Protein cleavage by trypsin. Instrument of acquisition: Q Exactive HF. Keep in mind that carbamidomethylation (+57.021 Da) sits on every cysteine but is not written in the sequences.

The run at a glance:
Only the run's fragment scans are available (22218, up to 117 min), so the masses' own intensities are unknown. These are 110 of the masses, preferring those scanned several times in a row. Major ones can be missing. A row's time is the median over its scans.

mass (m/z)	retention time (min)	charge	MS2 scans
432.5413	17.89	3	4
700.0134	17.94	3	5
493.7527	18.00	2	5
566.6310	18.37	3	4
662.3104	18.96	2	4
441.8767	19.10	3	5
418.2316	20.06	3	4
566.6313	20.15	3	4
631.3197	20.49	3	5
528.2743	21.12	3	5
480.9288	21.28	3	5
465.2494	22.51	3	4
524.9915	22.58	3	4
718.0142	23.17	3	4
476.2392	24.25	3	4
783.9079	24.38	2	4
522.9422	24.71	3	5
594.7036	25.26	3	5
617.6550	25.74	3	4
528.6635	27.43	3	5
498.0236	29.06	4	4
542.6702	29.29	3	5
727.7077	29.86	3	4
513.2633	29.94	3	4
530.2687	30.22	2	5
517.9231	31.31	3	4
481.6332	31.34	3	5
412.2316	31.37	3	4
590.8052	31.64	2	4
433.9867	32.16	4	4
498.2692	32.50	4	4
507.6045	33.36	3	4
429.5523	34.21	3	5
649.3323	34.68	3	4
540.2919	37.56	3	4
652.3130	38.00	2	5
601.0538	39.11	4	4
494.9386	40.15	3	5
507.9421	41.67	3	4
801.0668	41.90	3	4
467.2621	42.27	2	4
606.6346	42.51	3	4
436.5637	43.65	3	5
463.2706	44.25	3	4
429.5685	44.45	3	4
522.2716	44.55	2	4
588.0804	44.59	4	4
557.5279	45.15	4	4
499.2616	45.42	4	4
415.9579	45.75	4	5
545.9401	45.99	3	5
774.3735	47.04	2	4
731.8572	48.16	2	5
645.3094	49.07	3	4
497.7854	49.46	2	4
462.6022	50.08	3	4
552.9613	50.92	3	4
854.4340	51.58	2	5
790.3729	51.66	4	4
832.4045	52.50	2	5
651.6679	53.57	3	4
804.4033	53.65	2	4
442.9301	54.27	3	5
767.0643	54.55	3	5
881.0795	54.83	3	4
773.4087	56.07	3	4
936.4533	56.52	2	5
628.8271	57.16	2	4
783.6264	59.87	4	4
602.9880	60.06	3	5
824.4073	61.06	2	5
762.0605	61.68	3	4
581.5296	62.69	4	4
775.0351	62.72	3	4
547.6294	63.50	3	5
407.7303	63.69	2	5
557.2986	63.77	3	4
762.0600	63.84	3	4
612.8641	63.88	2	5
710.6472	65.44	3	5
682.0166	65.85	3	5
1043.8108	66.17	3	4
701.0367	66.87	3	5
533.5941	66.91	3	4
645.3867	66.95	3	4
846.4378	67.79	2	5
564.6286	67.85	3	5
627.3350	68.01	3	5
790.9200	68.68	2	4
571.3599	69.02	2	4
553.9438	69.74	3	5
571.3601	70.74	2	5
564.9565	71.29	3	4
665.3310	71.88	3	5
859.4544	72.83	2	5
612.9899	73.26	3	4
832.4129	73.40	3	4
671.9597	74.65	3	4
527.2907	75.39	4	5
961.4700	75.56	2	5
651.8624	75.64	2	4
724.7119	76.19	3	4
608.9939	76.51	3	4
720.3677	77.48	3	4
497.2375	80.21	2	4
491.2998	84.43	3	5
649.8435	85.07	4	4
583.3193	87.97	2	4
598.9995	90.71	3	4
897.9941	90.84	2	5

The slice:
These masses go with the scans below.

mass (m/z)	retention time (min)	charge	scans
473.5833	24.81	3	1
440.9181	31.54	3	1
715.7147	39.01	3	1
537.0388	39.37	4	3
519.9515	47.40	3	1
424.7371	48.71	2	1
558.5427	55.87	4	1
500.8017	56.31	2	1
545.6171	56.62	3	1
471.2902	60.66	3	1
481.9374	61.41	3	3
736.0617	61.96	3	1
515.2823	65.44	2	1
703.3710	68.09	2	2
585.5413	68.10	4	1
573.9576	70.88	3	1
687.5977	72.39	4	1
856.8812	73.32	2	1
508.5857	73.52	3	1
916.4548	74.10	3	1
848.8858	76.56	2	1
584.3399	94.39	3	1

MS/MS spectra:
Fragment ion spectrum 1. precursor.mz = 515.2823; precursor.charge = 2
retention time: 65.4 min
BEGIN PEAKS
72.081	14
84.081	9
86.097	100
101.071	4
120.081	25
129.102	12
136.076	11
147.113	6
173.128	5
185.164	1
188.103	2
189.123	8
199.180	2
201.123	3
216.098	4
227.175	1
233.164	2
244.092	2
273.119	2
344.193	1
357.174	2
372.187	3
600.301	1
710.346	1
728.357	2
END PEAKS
Assigned peaks: y2+ +IG (189.123) | b2+ +NT (216.098) | b3+ +G (273.119) | b4+ +V (372.187) | b6+ +LD (600.301) | b7+ +Q (728.357) | b7-H2O+ (710.346) | a2+ (188.103) | a4+ (344.193) | int(II-CO) (199.180) | int(II) (227.175) | int(DQ) (244.092) | int(LDQ) (357.174) | Imm-V (72.081) | Imm-L/I (86.097) | Imm-Q (101.071)
Match: NTGVLDQIIG
Chance of being right: 0.99

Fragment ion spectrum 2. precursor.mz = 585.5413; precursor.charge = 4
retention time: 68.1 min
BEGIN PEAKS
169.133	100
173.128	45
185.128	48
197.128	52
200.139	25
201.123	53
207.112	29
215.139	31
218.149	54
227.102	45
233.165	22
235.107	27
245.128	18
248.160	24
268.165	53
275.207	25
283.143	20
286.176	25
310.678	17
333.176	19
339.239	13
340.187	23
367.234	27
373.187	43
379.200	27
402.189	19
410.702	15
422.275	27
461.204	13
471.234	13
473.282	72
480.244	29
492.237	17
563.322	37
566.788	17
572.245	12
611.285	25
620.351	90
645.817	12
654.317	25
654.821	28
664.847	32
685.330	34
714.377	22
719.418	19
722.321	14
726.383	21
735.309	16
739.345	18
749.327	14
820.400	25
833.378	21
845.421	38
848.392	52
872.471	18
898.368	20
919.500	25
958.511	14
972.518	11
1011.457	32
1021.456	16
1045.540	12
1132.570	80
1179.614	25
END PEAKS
Assigned peaks: y2+ +KK (275.207) | y3+ +F (422.275) | y5+ +EY (714.377) | y6+ +M (845.421) | y7+ +L (958.511) | y8+ +S (1045.540) | y9+ +S (1132.570) | y9++ (566.788) | y11++ +PV (664.847) | b4+ (471.234) | b6+ +VD (685.330) | b7+ +Y (848.392) | b8+ +Y (1011.457) | a7+ (820.400) | int(SLME) (461.204)
Match: LGYHVDYYPVSSLMEYFKK
Chance of being right: 0.99

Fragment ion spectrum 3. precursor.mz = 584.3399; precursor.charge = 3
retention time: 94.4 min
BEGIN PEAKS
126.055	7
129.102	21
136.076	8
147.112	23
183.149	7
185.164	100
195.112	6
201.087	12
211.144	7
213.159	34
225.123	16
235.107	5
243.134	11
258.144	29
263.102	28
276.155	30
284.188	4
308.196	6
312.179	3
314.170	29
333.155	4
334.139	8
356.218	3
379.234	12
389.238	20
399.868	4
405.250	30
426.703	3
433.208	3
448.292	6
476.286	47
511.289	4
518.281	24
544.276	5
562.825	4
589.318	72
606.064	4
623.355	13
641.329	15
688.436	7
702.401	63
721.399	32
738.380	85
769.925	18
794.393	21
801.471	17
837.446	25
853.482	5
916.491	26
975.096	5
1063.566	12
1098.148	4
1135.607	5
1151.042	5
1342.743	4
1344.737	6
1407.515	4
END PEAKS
Assigned peaks: y1+ +K (147.112) | y2+ +E (276.155) | y3+ +I (389.238) | y4+ +E (518.281) | y5+ +A (589.318) | y6+ +L (702.401) | y7+ +V (801.471) | y8+ +D (916.491) | y9+ +F (1063.566) | y12+ +PLA (1344.737) | y13++ +P (721.399) | y14++ +P (769.925) | b2+ +LV (213.159) | b7+ (688.436) | y1-H2O+ (129.102) | y2-H2O+ (258.144) | a2+ (185.164) | int(PL-CO) (183.149) | int(PP) (195.112) | int(AE) (201.087) | int(PL) (211.144) | int(EI-H2O) (225.123) | int(FD-CO) (235.107) | int(EI) (243.134) | int(FD) (263.102) | int(PPL) (308.196) | int(LAE) (314.170) | int(AFD) (334.139) | int(PPLA) (379.234) | int(PPPL) (405.250) | int(AFDV) (433.208) | int(PPPLA) (476.286) | int(PLAFD) (544.276) | int(PPPLAF) (623.355) | int(PPLAFD) (641.329)
Match: LVPPPLAFDVLAEIEK
Chance of being right: 0.99

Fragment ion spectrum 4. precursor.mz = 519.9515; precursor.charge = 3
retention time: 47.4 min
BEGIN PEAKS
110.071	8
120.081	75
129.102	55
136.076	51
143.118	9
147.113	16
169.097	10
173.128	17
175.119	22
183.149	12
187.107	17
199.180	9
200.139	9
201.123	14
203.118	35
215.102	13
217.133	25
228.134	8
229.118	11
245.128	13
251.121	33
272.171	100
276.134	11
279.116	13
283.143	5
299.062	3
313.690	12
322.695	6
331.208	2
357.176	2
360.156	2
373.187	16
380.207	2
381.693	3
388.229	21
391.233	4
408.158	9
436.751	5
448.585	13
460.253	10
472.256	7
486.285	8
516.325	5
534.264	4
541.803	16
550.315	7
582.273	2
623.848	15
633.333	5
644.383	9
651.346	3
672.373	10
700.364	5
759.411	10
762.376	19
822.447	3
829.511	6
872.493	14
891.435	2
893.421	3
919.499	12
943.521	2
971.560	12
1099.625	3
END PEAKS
Assigned peaks: y1+ +R (175.119) | y3+ +VG (331.208) | y4+ +G (388.229) | y5+ +K (516.325) | y6+ +Q (644.383) | y6++ (322.695) | y7+ +D (759.411) | y7++ (380.207) | y8+ +L (872.493) | y8++ (436.751) | y9+ +V (971.560) | y9++ (486.285) | y10+ +Q (1099.625) | y10++ (550.315) | y11++ +F (623.848) | y12++ +P (672.373) | y12+++ (448.585) | b2+ +VD (215.102) | y10-NH3++ (541.803) | a2+ (187.107) | int(LDQ) (357.176) | int(DPF) (360.156) | int(PFQ) (373.187) | int(PFQV) (472.256) | int(PFQVLD) (700.364) | Imm-F (120.081)
Match: VDPFQVLDQKGVGR
Chance of being right: 0.99

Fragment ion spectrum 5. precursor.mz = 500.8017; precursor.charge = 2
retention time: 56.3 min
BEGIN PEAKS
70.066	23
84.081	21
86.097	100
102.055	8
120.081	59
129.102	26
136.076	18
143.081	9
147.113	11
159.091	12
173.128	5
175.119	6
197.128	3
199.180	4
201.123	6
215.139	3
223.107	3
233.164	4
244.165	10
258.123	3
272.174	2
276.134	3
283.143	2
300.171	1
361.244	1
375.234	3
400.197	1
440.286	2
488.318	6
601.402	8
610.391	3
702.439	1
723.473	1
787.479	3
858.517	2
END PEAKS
Assigned peaks: y1+ +R (175.119) | y3+ +LS (375.234) | y4+ +L (488.318) | y5+ +I (601.402) | y6+ +W (787.479) | y7+ +A (858.517) | b2+ +AA (143.081) | b4+ +AW (400.197) | Imm-L/I (86.097) | Imm-W (159.091)
Match: AAAWILLSR
Chance of being right: 0.99

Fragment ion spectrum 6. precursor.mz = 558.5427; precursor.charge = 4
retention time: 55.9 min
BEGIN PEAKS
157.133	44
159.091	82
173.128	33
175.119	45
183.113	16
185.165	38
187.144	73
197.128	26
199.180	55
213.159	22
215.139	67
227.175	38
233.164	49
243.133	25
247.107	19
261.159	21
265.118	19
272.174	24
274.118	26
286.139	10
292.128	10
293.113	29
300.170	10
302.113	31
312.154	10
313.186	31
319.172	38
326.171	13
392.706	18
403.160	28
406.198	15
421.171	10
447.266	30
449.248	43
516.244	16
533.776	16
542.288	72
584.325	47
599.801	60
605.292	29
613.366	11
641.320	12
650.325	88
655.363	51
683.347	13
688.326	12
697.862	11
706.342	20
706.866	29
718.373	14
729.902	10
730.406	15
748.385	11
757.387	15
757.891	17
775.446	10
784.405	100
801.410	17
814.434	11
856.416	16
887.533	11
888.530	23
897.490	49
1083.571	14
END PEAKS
Assigned peaks: y1+ +R (175.119) | y3+ +GS (319.172) | y4+ +K (447.266) | y5+ +H (584.325) | y6+ +A (655.363) | y7+ +E (784.405) | y7++ (392.706) | y8+ +I (897.490) | y8++ (449.248) | y9+ +W (1083.571) | y9++ (542.288) | y10++ +D (599.801) | y11++ +T (650.325) | y12++ +L (706.866) | y13++ +T (757.387) | b3+ +LAQ (313.186) | b5+ +YE (605.292) | b6+ +L (718.373) | y9-NH3++ (533.776) | y11-H2O++ (641.320) | y12-H2O++ (697.862) | y13-H2O++ (748.385) | b7-H2O+ (801.410) | a2+ (157.133) | int(LT-CO) (187.144) | int(LT-H2O) (197.128) | int(LT) (215.139) | int(EL) (243.133) | int(YE-CO) (265.118) | int(WI-CO) (272.174) | int(DW-CO) (274.118) | int(QY) (292.128) | int(YE) (293.113) | int(WI) (300.170) | int(DW) (302.113) | int(TDW) (403.160) | int(YEL) (406.198) | int(QYE) (421.171) | int(LTDW) (516.244) | Imm-W (159.091) | y13++ 13C (757.891)
Match: LAQYELTLTDWIEAHKGSR
Chance of being right: 0.99

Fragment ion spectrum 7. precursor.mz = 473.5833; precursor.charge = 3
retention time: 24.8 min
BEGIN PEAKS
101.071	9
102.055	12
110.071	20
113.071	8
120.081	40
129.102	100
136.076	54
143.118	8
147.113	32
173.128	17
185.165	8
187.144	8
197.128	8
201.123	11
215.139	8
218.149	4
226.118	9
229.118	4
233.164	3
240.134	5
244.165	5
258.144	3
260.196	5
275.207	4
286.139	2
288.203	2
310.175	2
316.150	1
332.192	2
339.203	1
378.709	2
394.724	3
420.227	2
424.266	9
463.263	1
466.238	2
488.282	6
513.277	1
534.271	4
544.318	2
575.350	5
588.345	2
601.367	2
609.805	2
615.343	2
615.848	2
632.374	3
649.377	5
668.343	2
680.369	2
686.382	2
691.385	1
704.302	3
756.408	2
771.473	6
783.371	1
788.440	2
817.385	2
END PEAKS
Assigned peaks: no assignments
Match: unidentified

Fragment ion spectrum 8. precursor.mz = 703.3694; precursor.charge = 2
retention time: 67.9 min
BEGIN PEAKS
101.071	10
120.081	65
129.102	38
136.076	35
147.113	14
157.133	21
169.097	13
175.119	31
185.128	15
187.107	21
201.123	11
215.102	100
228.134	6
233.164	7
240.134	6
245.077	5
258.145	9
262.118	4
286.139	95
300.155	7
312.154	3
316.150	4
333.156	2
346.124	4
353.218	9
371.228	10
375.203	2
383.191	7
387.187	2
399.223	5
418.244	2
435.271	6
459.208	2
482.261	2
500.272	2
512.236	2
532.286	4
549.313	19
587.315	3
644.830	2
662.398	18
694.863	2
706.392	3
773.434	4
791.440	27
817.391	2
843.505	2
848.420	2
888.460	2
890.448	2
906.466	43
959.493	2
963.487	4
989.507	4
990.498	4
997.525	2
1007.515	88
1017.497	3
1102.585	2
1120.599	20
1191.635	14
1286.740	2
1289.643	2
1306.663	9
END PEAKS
Assigned peaks: y1+ +R (175.119) | y3+ +FL (435.271) | y4+ +N (549.313) | y5+ +I (662.398) | y6+ +E (791.440) | y7+ +D (906.466) | y8+ +T (1007.515) | y9+ +L (1120.599) | y10+ +A (1191.635) | y11+ +D (1306.663) | b2+ +VD (215.102) | b3+ +A (286.139) | b4+ +L (399.223) | b5+ +T (500.272) | y3-NH3+ (418.244) | y4-NH3+ (532.286) | y6-H2O+ (773.434) | y7-H2O+ (888.460) | y8-H2O+ (989.507) | y9-H2O+ (1102.585) | y10-H2O++ (587.315) | y11-NH3+ (1289.643) | y11-H2O++ (644.830) | b5-H2O+ (482.261) | a2+ (187.107) | a3+ (258.145) | a4+ (371.228) | int(AL-CO) (157.133) | int(AL) (185.128) | int(IN) (228.134) | int(DE) (245.077) | int(NF) (262.118) | int(DAL) (300.155) | int(TDE) (346.124) | int(INF) (375.203) | int(LTDE) (459.208) | Imm-F (120.081)
Match: VDALTDEINFLR
Chance of being right: 0.99

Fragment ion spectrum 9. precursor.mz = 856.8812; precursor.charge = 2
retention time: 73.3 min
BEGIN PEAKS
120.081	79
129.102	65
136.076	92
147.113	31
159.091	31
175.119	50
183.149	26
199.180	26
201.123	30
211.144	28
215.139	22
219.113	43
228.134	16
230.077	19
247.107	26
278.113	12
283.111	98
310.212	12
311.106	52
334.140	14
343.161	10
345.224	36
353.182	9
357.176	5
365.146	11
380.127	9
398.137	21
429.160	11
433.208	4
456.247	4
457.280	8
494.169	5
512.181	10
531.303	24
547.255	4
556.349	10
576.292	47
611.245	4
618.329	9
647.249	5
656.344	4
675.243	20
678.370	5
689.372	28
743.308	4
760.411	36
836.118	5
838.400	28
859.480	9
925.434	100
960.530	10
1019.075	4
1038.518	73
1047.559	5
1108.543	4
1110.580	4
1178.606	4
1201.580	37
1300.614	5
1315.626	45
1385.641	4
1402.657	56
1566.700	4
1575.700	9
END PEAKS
Assigned peaks: y1+ +R (175.119) | y3+ +GL (345.224) | y4+ +W (531.303) | y5+ +F (678.370) | y6+ +C (838.400) | y7+ +S (925.434) | y8+ +L (1038.518) | y9+ +Y (1201.580) | y10+ +N (1315.626) | y11+ +S (1402.657) | b2+ +M(+15.99)Y (311.106) | b3+ +S (398.137) | b4+ +N (512.181) | b5+ +Y (675.243) | y11-NH3+ (1385.641) | b2-CH4SO+ (247.107) | b3-CH4SO+ (334.140) | b3-H2O+ (380.127) | b4-H2O+ (494.169) | b5-CH4SO+ (611.245) | a2+ (283.111) | a5+ (647.249) | int(LS) (201.123) | int(NY) (278.113) | int(YSN) (365.146) | Imm-F (120.081) | Imm-Y (136.076) | Imm-W (159.091)
Match: M(+15.99)YSNYLSCFWGLR
Chance of being right: 0.99

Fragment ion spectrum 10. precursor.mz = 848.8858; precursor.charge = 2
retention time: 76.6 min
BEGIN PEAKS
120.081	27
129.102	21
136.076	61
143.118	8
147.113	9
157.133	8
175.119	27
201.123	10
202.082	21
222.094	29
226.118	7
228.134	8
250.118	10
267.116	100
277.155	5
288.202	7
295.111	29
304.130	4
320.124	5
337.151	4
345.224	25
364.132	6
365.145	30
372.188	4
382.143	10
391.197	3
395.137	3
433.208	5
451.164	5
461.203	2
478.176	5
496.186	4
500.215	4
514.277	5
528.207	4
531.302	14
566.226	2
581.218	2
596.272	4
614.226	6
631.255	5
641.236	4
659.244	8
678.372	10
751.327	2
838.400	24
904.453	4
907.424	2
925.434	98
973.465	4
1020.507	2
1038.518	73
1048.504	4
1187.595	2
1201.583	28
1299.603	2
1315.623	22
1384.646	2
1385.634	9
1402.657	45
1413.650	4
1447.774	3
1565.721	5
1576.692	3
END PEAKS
Against scan 9, the neutral mass is about 15.99 Da lighter. Shared peaks include scan 9's y4+, y5+, y6+, y7+, y8+, y9+, y10+ and y11+. Shifted by that mass: that scan's b2+ to 295.111, b3+ to 382.143, b4+ to 496.186, b5+ to 659.244.
Assigned peaks: y1+ +R (175.119) | y2+ +L (288.202) | y3+ +G (345.224) | y4+ +W (531.302) | y5+ +F (678.372) | y6+ +C (838.400) | y7+ +S (925.434) | y8+ +L (1038.518) | y9+ +Y (1201.583) | y10+ +N (1315.623) | y11+ +S (1402.657) | y12+ +Y (1565.721) | b2+ +MY (295.111) | b3+ +S (382.143) | b4+ +N (496.186) | b5+ +Y (659.244) | y4-NH3+ (514.277) | y7-H2O+ (907.424) | y8-H2O+ (1020.507) | y11-H2O+ (1384.646) | y11-NH3+ (1385.634) | b3-H2O+ (364.132) | b4-H2O+ (478.176) | b5-H2O+ (641.236) | a2+ (267.116) | a5+ (631.255) | int(LS) (201.123) | int(SN) (202.082) | int(YL) (277.155) | int(YSN) (365.145) | int(NYL) (391.197) | int(SCF) (395.137) | int(YSNY) (528.207) | int(SCFW) (581.218) | Imm-F (120.081) | Imm-Y (136.076)
Match: MYSNYLSCFWGLR
Chance of being right: 0.99

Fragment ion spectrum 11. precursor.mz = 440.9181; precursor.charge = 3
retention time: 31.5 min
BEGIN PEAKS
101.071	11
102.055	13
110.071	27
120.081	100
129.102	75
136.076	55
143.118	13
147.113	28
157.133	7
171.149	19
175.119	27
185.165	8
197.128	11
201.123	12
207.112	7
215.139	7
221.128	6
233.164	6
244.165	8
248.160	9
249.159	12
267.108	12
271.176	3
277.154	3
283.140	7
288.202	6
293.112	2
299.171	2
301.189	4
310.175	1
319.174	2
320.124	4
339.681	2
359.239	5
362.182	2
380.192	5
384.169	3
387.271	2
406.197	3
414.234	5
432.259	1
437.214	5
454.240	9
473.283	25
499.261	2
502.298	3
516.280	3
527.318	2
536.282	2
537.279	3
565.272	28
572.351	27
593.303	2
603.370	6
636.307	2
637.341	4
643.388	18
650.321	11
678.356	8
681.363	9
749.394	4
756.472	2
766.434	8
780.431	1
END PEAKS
Assigned peaks: y1+ +R (175.119) | y2+ +L (288.202) | y3+ +A (359.239) | y4+ +N (473.283) | y5+ +V (572.351) | y6+ +A (643.388) | y7+ +I (756.472) | b2+ +HE (267.108) | b3+ +I (380.192) | b4+ +G (437.214) | b5+ +Q (565.272) | b5++ (283.140) | b6+ +I (678.356) | b6++ (339.681) | b7+ +A (749.394) | y2-NH3+ (271.176) | b3-H2O+ (362.182) | a5+ (537.279) | int(IGQ) (299.171) | Imm-Q (101.071) | Imm-E (102.055) | Imm-H (110.071)
Match: HEIGQIAVNALR
Chance of being right: 0.99

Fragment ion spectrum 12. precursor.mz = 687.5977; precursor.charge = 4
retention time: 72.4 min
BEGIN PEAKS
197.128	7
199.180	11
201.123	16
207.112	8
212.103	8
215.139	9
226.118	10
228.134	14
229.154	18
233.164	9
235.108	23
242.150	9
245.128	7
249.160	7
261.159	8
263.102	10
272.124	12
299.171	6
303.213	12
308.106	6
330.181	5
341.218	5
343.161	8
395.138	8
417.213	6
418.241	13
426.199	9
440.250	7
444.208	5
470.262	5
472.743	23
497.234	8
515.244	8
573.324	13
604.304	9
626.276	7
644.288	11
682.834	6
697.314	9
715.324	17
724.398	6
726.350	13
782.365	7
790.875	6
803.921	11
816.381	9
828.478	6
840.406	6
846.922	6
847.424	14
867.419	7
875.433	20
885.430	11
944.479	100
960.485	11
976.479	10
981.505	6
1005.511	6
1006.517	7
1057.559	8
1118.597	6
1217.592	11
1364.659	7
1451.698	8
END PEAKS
Assigned peaks: y2+ +RK (303.213) | y3+ +D (418.241) | y5+ +AD (604.304) | y8+ +GSV (847.424) | y9+ +P (944.479) | y9++ (472.743) | y10+ +I (1057.559) | y11+ +C (1217.592) | y12+ +F (1364.659) | y12++ (682.834) | y13+ +S (1451.698) | y13++ (726.350) | y15++ +LQ (846.922) | y16++ +G (875.433) | y18++ +GI (960.485) | b5+ (444.208) | b6+ +A (515.244) | b7+ +E (644.288) | b8+ +A (715.324) | b10+ +IG (885.430) | b3-H2O+ (226.118) | b5-H2O+ (426.199) | b6-H2O+ (497.234) | b7-H2O+ (626.276) | b8-H2O+ (697.314) | b10-H2O+ (867.419) | int(SF-CO) (207.112) | int(GIG) (228.134) | int(SF) (235.108) | int(LQ) (242.150) | int(AAE) (272.124) | int(GLQ) (299.171) | int(FC) (308.106) | int(IGIG) (341.218) | int(AAEA) (343.161) | int(SFC) (395.138)
Match: TAAEAAEAIGIGLQSFCIPGSVADDRK
Chance of being right: 0.99

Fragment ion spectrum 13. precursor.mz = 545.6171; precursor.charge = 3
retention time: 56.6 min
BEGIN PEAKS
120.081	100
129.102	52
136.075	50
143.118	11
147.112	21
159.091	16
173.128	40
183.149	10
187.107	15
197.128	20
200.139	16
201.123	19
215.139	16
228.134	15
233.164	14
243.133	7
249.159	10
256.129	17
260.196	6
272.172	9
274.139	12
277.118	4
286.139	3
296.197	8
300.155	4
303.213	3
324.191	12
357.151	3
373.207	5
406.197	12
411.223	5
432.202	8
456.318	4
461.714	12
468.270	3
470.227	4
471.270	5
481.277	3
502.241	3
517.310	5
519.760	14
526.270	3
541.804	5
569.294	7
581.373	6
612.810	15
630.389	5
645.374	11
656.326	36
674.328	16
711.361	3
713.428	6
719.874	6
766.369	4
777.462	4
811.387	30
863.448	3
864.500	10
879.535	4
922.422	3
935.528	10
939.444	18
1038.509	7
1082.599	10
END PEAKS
Assigned peaks: y2+ +PR (272.172) | y3+ +C (432.202) | y5+ +EL (674.328) | y6+ +H (811.387) | y6++ (406.197) | y7+ +Q (939.444) | y7++ (470.227) | y8+ +V (1038.509) | y8++ (519.760) | y9++ +V (569.294) | y10++ +S (612.810) | y11++ +S (656.326) | b3+ +(-17.03)-QLV (324.191) | b4+ +S (411.223) | y7-NH3+ (922.422) | y7-NH3++ (461.714) | a2+ (197.128) | a3+ (296.197) | int(VSS-H2O) (256.129) | int(VSS) (274.139) | int(VSSV) (373.207)
Match: (-17.03)-QLVSSVVQHELCPR
Chance of being right: 0.99

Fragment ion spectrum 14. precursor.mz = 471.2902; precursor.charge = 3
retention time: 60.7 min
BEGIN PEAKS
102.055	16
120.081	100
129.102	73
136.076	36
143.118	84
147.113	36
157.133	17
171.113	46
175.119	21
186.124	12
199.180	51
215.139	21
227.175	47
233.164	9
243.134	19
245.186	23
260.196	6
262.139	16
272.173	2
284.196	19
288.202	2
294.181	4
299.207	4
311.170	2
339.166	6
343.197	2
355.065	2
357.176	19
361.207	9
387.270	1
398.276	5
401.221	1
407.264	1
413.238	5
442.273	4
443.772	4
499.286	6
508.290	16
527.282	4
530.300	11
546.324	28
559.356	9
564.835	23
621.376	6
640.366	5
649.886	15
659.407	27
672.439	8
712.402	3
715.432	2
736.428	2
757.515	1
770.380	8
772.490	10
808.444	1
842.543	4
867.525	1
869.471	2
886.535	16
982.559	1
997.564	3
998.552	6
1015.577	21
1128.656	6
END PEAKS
Assigned peaks: y1+ +K (147.113) | y2+ +D (262.139) | y3+ +V (361.207) | y5+ +GK (546.324) | y6+ +L (659.407) | y7+ +L (772.490) | y8+ +N (886.535) | y8++ (443.772) | y9+ +E (1015.577) | y9++ (508.290) | y10+ +I (1128.656) | y10++ (564.835) | y11++ +I (621.376) | y12++ +G (649.886) | b2+ +IG (171.113) | b3+ +I (284.196) | b6+ +IEN (640.366) | y1-H2O+ (129.102) | y3-H2O+ (343.197) | y9-H2O+ (997.564) | y9-NH3+ (998.552) | y9-H2O++ (499.286) | b7-NH3+ (736.428) | a2+ (143.118) | int(GK) (186.124) | int(II-CO) (199.180) | int(IE-CO) (215.139) | int(II) (227.175) | int(IE) (243.134) | int(LGK) (299.207) | int(IEN-H2O) (339.166) | int(IEN) (357.176) | int(LGKV) (398.276) | int(GIIE) (413.238) | Imm-E (102.055)
Match: IGIIENLLGKVDK
Chance of being right: 0.99

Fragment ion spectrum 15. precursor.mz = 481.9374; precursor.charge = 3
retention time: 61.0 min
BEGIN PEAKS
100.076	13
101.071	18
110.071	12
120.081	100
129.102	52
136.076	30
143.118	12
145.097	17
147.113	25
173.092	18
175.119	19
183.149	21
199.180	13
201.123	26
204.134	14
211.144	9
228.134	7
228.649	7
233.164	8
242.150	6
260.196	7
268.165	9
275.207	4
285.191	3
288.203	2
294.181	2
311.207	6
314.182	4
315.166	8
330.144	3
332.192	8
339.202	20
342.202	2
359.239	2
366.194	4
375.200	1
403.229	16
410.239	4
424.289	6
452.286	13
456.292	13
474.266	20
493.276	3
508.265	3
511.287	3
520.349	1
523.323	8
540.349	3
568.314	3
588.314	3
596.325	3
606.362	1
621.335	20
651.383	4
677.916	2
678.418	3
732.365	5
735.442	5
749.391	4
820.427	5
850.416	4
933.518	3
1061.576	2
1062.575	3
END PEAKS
Assigned peaks: y1+ +K (147.113) | y2+ +G (204.134) | y3+ +Q (332.192) | y4+ +A (403.229) | y5+ +A (474.266) | y6+ +F (621.335) | y7+ +Q (749.391) | y7++ (375.200) | y8+ +A (820.427) | y9+ +I (933.518) | y11+ +GA (1061.576) | b2+ +AT (173.092) | b6+ (511.287) | y1-H2O+ (129.102) | y3-H2O+ (314.182) | y3-NH3+ (315.166) | y7-NH3+ (732.365) | b6-H2O+ (493.276) | b7-H2O+ (606.362) | a2+ (145.097) | a3+ (242.150) | int(PL-CO) (183.149) | int(PL) (211.144) | int(PLG) (268.165) | int(PLGA) (339.202) | int(PLGAI) (452.286) | int(PLGAIA) (523.323) | Imm-Q (101.071) | Imm-F (120.081)
Match: ATPLGAIAQFAAQGK
Chance of being right: 0.99

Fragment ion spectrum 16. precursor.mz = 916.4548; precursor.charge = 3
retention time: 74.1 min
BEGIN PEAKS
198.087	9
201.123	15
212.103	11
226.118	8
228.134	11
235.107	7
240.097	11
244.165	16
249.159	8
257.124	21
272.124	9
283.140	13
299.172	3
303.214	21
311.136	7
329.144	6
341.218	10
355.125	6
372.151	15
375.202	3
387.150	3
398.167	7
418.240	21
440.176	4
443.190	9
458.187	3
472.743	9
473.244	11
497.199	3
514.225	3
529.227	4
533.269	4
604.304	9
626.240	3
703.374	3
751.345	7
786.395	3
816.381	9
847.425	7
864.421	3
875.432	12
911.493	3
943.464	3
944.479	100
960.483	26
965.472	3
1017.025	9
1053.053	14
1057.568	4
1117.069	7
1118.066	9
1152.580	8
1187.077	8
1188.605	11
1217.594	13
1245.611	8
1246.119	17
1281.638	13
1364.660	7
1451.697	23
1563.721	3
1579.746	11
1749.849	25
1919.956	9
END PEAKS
Same neutral mass as scan 12, in a different charge state, but 2 min later. Shared peaks include scan 12's y9+, y9++, y10+, y11+, y12+, y13+, y16++ and y18++.
Assigned peaks: y2+ +RK (303.214) | y3+ +D (418.240) | y4+ +D (533.269) | y5+ +A (604.304) | y6+ +V (703.374) | y8+ +GS (847.425) | y9+ +P (944.479) | y9++ (472.743) | y10+ +I (1057.568) | y11+ +C (1217.594) | y12+ +F (1364.660) | y13+ +S (1451.697) | y14+ +Q (1579.746) | y16+ +GL (1749.849) | y16++ (875.432) | y18+ +GI (1919.956) | y18++ (960.483) | y19++ +I (1017.025) | y21++ +EA (1117.069) | y22++ +A (1152.580) | b3-H2O+ (226.118) | int(GIG) (228.134) | int(SF) (235.107) | int(AAE) (272.124) | int(GLQ) (299.172) | int(IGIG) (341.218)
Match: TAAEAAEAIGIGLQSFCIPGSVADDRK
Chance of being right: 0.90

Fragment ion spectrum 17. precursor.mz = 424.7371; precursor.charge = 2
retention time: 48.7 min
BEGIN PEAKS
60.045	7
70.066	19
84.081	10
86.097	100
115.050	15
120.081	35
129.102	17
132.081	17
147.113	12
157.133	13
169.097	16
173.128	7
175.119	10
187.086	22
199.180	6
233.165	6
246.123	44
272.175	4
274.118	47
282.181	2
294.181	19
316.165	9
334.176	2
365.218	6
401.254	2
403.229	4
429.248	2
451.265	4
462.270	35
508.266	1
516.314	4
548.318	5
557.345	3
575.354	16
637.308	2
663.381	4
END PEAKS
Assigned peaks: y1+ +K (147.113) | y2+ +F (294.181) | y3+ +A (365.218) | y4+ +P (462.270) | y5+ +I (575.354) | b2+ +SW (274.118) | y1-H2O+ (129.102) | a1+ (60.045) | a2+ (246.123) | int(PA) (169.097) | int(IPA) (282.181) | int(PAF) (316.165) | int(IPAF) (429.248) | Imm-P (70.066) | Imm-K-NH3 (84.081) | Imm-L/I (86.097) | Imm-F (120.081)
Match: SWIPAFK
Chance of being right: 0.99

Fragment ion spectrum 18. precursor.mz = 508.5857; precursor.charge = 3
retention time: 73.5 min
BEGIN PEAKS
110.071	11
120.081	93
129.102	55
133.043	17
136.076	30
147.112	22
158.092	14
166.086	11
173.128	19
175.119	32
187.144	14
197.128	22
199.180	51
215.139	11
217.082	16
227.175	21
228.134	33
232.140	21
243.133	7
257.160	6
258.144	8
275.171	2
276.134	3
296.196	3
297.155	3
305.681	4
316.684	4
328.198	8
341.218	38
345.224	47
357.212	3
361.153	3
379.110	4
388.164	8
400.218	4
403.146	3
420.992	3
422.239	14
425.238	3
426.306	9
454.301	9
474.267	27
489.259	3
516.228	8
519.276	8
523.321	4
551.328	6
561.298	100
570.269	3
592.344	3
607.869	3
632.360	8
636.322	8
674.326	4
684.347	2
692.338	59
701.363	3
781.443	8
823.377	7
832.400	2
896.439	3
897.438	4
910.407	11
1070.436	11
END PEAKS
Assigned peaks: y1+ +R (175.119) | y2+ +G (232.140) | y3+ +L (345.224) | y4+ +E (474.267) | y5+ +S (561.298) | y6+ +M (692.338) | y7+ +M (823.377) | y8+ +S (910.407) | y9+ +C (1070.436) | b2+ +II (227.175) | b3+ +N (341.218) | b4+ +I (454.301) | b6+ +CS (701.363) | b7+ +M (832.400) | y1-NH3+ (158.092) | y3-NH3+ (328.198) | y6-H2O+ (674.326) | a2+ (199.180) | a4+ (426.306) | int(EL-CO) (215.139) | int(SE) (217.082) | int(IN) (228.134) | int(EL) (243.133) | int(ICS) (361.153) | int(CSM) (379.110) | int(NIC) (388.164) | Imm-C(cam) (133.043)
Match: IINICSMMSELGR
Chance of being right: 0.99

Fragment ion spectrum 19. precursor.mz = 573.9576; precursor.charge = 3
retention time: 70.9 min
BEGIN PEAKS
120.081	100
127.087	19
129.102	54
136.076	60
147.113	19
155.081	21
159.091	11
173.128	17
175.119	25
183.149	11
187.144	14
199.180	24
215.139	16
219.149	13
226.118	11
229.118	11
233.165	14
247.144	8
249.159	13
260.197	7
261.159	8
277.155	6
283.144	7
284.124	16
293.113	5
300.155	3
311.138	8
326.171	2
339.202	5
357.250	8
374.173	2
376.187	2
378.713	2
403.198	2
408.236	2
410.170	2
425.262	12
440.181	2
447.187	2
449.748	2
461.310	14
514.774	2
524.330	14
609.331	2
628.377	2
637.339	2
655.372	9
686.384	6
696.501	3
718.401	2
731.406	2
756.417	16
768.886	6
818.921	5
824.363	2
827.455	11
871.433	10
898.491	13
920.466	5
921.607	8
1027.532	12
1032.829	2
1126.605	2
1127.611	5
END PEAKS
Assigned peaks: y1+ +R (175.119) | y3+ +LH (425.262) | y4+ +V (524.330) | y5+ +M (655.372) | y6+ +T (756.417) | y6++ (378.713) | y7+ +A (827.455) | y8+ +A (898.491) | y8++ (449.748) | y9+ +E (1027.532) | y10+ +V (1126.605) | y11++ +F (637.339) | b2+ +GP (155.081) | b3+ +E (284.124) | b4+ +Y (447.187) | y3-NH3+ (408.236) | a2+ (127.087) | int(FV-CO) (219.149) | int(VE) (229.118) | int(FV) (247.144) | int(YF-CO) (283.144) | int(EY) (293.113) | int(VEA) (300.155) | int(YF) (311.138) | int(FVE) (376.187) | int(ATMV) (403.198) | int(EYF) (440.181) | Imm-F (120.081) | Imm-Y (136.076)
Match: GPEYFVEAATMVLHR
Chance of being right: 0.99

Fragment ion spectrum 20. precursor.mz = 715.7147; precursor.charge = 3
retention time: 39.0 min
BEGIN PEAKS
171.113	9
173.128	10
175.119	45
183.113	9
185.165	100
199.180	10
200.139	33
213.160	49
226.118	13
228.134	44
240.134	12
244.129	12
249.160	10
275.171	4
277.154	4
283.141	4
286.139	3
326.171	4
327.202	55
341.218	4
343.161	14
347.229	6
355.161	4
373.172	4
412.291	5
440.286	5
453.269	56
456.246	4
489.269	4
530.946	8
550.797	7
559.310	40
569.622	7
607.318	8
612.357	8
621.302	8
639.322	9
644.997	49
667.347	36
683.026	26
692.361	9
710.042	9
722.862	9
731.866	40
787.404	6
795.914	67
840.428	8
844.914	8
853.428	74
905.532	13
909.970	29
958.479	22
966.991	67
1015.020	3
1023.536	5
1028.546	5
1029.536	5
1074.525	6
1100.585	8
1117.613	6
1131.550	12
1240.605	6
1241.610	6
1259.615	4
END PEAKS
Assigned peaks: y1+ +R (175.119) | y7+ (905.532) | y7++ (453.269) | y9+ +PD (1117.613) | y9++ (559.310) | y11++ +SE (667.347) | y12++ +E (731.866) | y13++ +K (795.914) | y14++ +D (853.428) | y15++ +L (909.970) | y16++ +N (966.991) | y16+++ (644.997) | y17++ +I (1023.536) | b2+ +VI (213.160) | b3+ +N (327.202) | b4+ +L (440.286) | b11+ (1240.605) | y5-NH3+ (612.357) | y9-NH3+ (1100.585) | y9-NH3++ (550.797) | y12-H2O++ (722.862) | y13-NH3++ (787.404) | y14-NH3++ (844.914) | y16-NH3++ (958.479) | y17-NH3++ (1015.020) | a2+ (185.165) | a4+ (412.291) | precursor-NH3+++ (710.042) | int(IN-CO) (200.139) | int(IN) (228.134) | int(DK) (244.129) | int(IY-CO) (249.160) | int(IY) (277.154) | int(PDI) (326.171) | int(INL) (341.218) | int(NLD) (343.161) | int(DKE-H2O) (355.161) | int(DKE) (373.172) | int(INLD) (456.246) | b11+ 13C (1241.610)
Match: VINLDKESEPDIYNAIRR
Chance of being right: 0.99

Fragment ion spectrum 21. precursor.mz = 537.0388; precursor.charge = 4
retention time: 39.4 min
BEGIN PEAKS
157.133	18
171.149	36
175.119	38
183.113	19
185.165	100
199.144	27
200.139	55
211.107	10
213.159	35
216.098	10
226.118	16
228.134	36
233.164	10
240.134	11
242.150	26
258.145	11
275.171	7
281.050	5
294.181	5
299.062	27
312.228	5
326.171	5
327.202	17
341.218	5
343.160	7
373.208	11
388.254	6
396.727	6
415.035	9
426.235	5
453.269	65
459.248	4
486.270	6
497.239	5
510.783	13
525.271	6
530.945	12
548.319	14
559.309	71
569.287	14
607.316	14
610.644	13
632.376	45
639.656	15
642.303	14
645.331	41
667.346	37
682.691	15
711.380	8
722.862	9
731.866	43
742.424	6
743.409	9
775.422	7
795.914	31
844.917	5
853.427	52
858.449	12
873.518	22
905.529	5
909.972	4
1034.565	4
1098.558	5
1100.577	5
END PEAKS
The same neutral mass as scan 20, at another charge and at about the same time. Recurring here: that scan's y7+, y7++, y9++, y11++, y12++, y13++, y14++ and y15++.
Assigned peaks: y1+ +R (175.119) | y6++ (396.727) | y7+ +I (905.529) | y7++ (453.269) | y8++ +D (510.783) | y9++ +P (559.309) | y9+++ (373.208) | y11++ +SE (667.346) | y12++ +E (731.866) | y13++ +K (795.914) | y13+++ (530.945) | y14++ +D (853.427) | y14+++ (569.287) | y15++ +L (909.972) | y17+++ +IN (682.691) | b2+ +VI (213.159) | b3+ +N (327.202) | y6-NH3+ (775.422) | y9-NH3+ (1100.577) | y12-H2O++ (722.862) | y14-NH3++ (844.917) | a2+ (185.165) | int(IN-CO) (200.139) | int(IN) (228.134) | int(KE-H2O) (240.134) | int(KE) (258.145) | int(PDI) (326.171) | int(INL) (341.218) | int(NLD) (343.160)
Match: VINLDKESEPDIYNAIRR
Chance of being right: 0.99

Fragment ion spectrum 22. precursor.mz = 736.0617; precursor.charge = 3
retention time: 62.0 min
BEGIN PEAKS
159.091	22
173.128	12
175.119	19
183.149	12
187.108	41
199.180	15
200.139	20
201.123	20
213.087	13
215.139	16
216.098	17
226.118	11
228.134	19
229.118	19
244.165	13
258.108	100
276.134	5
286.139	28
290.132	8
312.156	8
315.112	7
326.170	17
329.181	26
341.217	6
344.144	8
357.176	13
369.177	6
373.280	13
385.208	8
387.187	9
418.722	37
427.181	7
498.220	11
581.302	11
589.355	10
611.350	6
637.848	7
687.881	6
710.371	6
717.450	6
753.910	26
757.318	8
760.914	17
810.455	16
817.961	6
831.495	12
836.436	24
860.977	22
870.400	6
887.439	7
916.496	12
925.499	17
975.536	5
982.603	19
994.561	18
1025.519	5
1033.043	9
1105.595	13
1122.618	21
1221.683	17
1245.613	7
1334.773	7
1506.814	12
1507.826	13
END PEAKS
Assigned peaks: y3+ +LLK (373.280) | y5+ +TD (589.355) | y6+ +K (717.450) | y7+ +N (831.495) | y8+ +Y (994.561) | y9+ +Q (1122.618) | y10+ +V (1221.683) | y10++ (611.350) | y11+ +L (1334.773) | y13+ +GD (1506.814) | y13++ (753.910) | y14++ +L (810.455) | y15++ +T (860.977) | y16++ +E (925.499) | b3+ +AAD (258.108) | b4+ +V (357.176) | y9-NH3+ (1105.595) | y16-H2O++ (916.496) | a4+ (329.181) | int(ADV) (286.139) | int(LVQ) (341.217) | int(DVE) (344.144) | int(GDLV) (385.208) | int(TLGD) (387.187) | y13+ 13C (1507.826)
Match: AADVETLGDLVQYNKTDLLK
Chance of being right: 0.99

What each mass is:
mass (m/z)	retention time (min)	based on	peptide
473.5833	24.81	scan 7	unknown
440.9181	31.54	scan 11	HEIGQIAVNALR
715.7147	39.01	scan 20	VINLDKESEPDIYNAIRR
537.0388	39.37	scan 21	VINLDKESEPDIYNAIRR
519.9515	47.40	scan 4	VDPFQVLDQKGVGR
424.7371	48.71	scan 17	SWIPAFK
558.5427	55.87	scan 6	LAQYELTLTDWIEAHKGSR
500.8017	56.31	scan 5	AAAWILLSR
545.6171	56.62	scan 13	(-17.03)-QLVSSVVQHELCPR
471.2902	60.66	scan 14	IGIIENLLGKVDK
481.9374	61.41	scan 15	ATPLGAIAQFAAQGK
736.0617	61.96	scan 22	AADVETLGDLVQYNKTDLLK
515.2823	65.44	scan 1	NTGVLDQIIG
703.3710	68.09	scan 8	VDALTDEINFLR
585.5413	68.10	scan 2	LGYHVDYYPVSSLMEYFKK
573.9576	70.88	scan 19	GPEYFVEAATMVLHR
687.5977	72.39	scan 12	TAAEAAEAIGIGLQSFCIPGSVADDRK
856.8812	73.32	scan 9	M(+15.99)YSNYLSCFWGLR
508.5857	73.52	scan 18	IINICSMMSELGR
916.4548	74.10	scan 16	TAAEAAEAIGIGLQSFCIPGSVADDRK
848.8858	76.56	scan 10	MYSNYLSCFWGLR
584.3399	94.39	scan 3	LVPPPLAFDVLAEIEK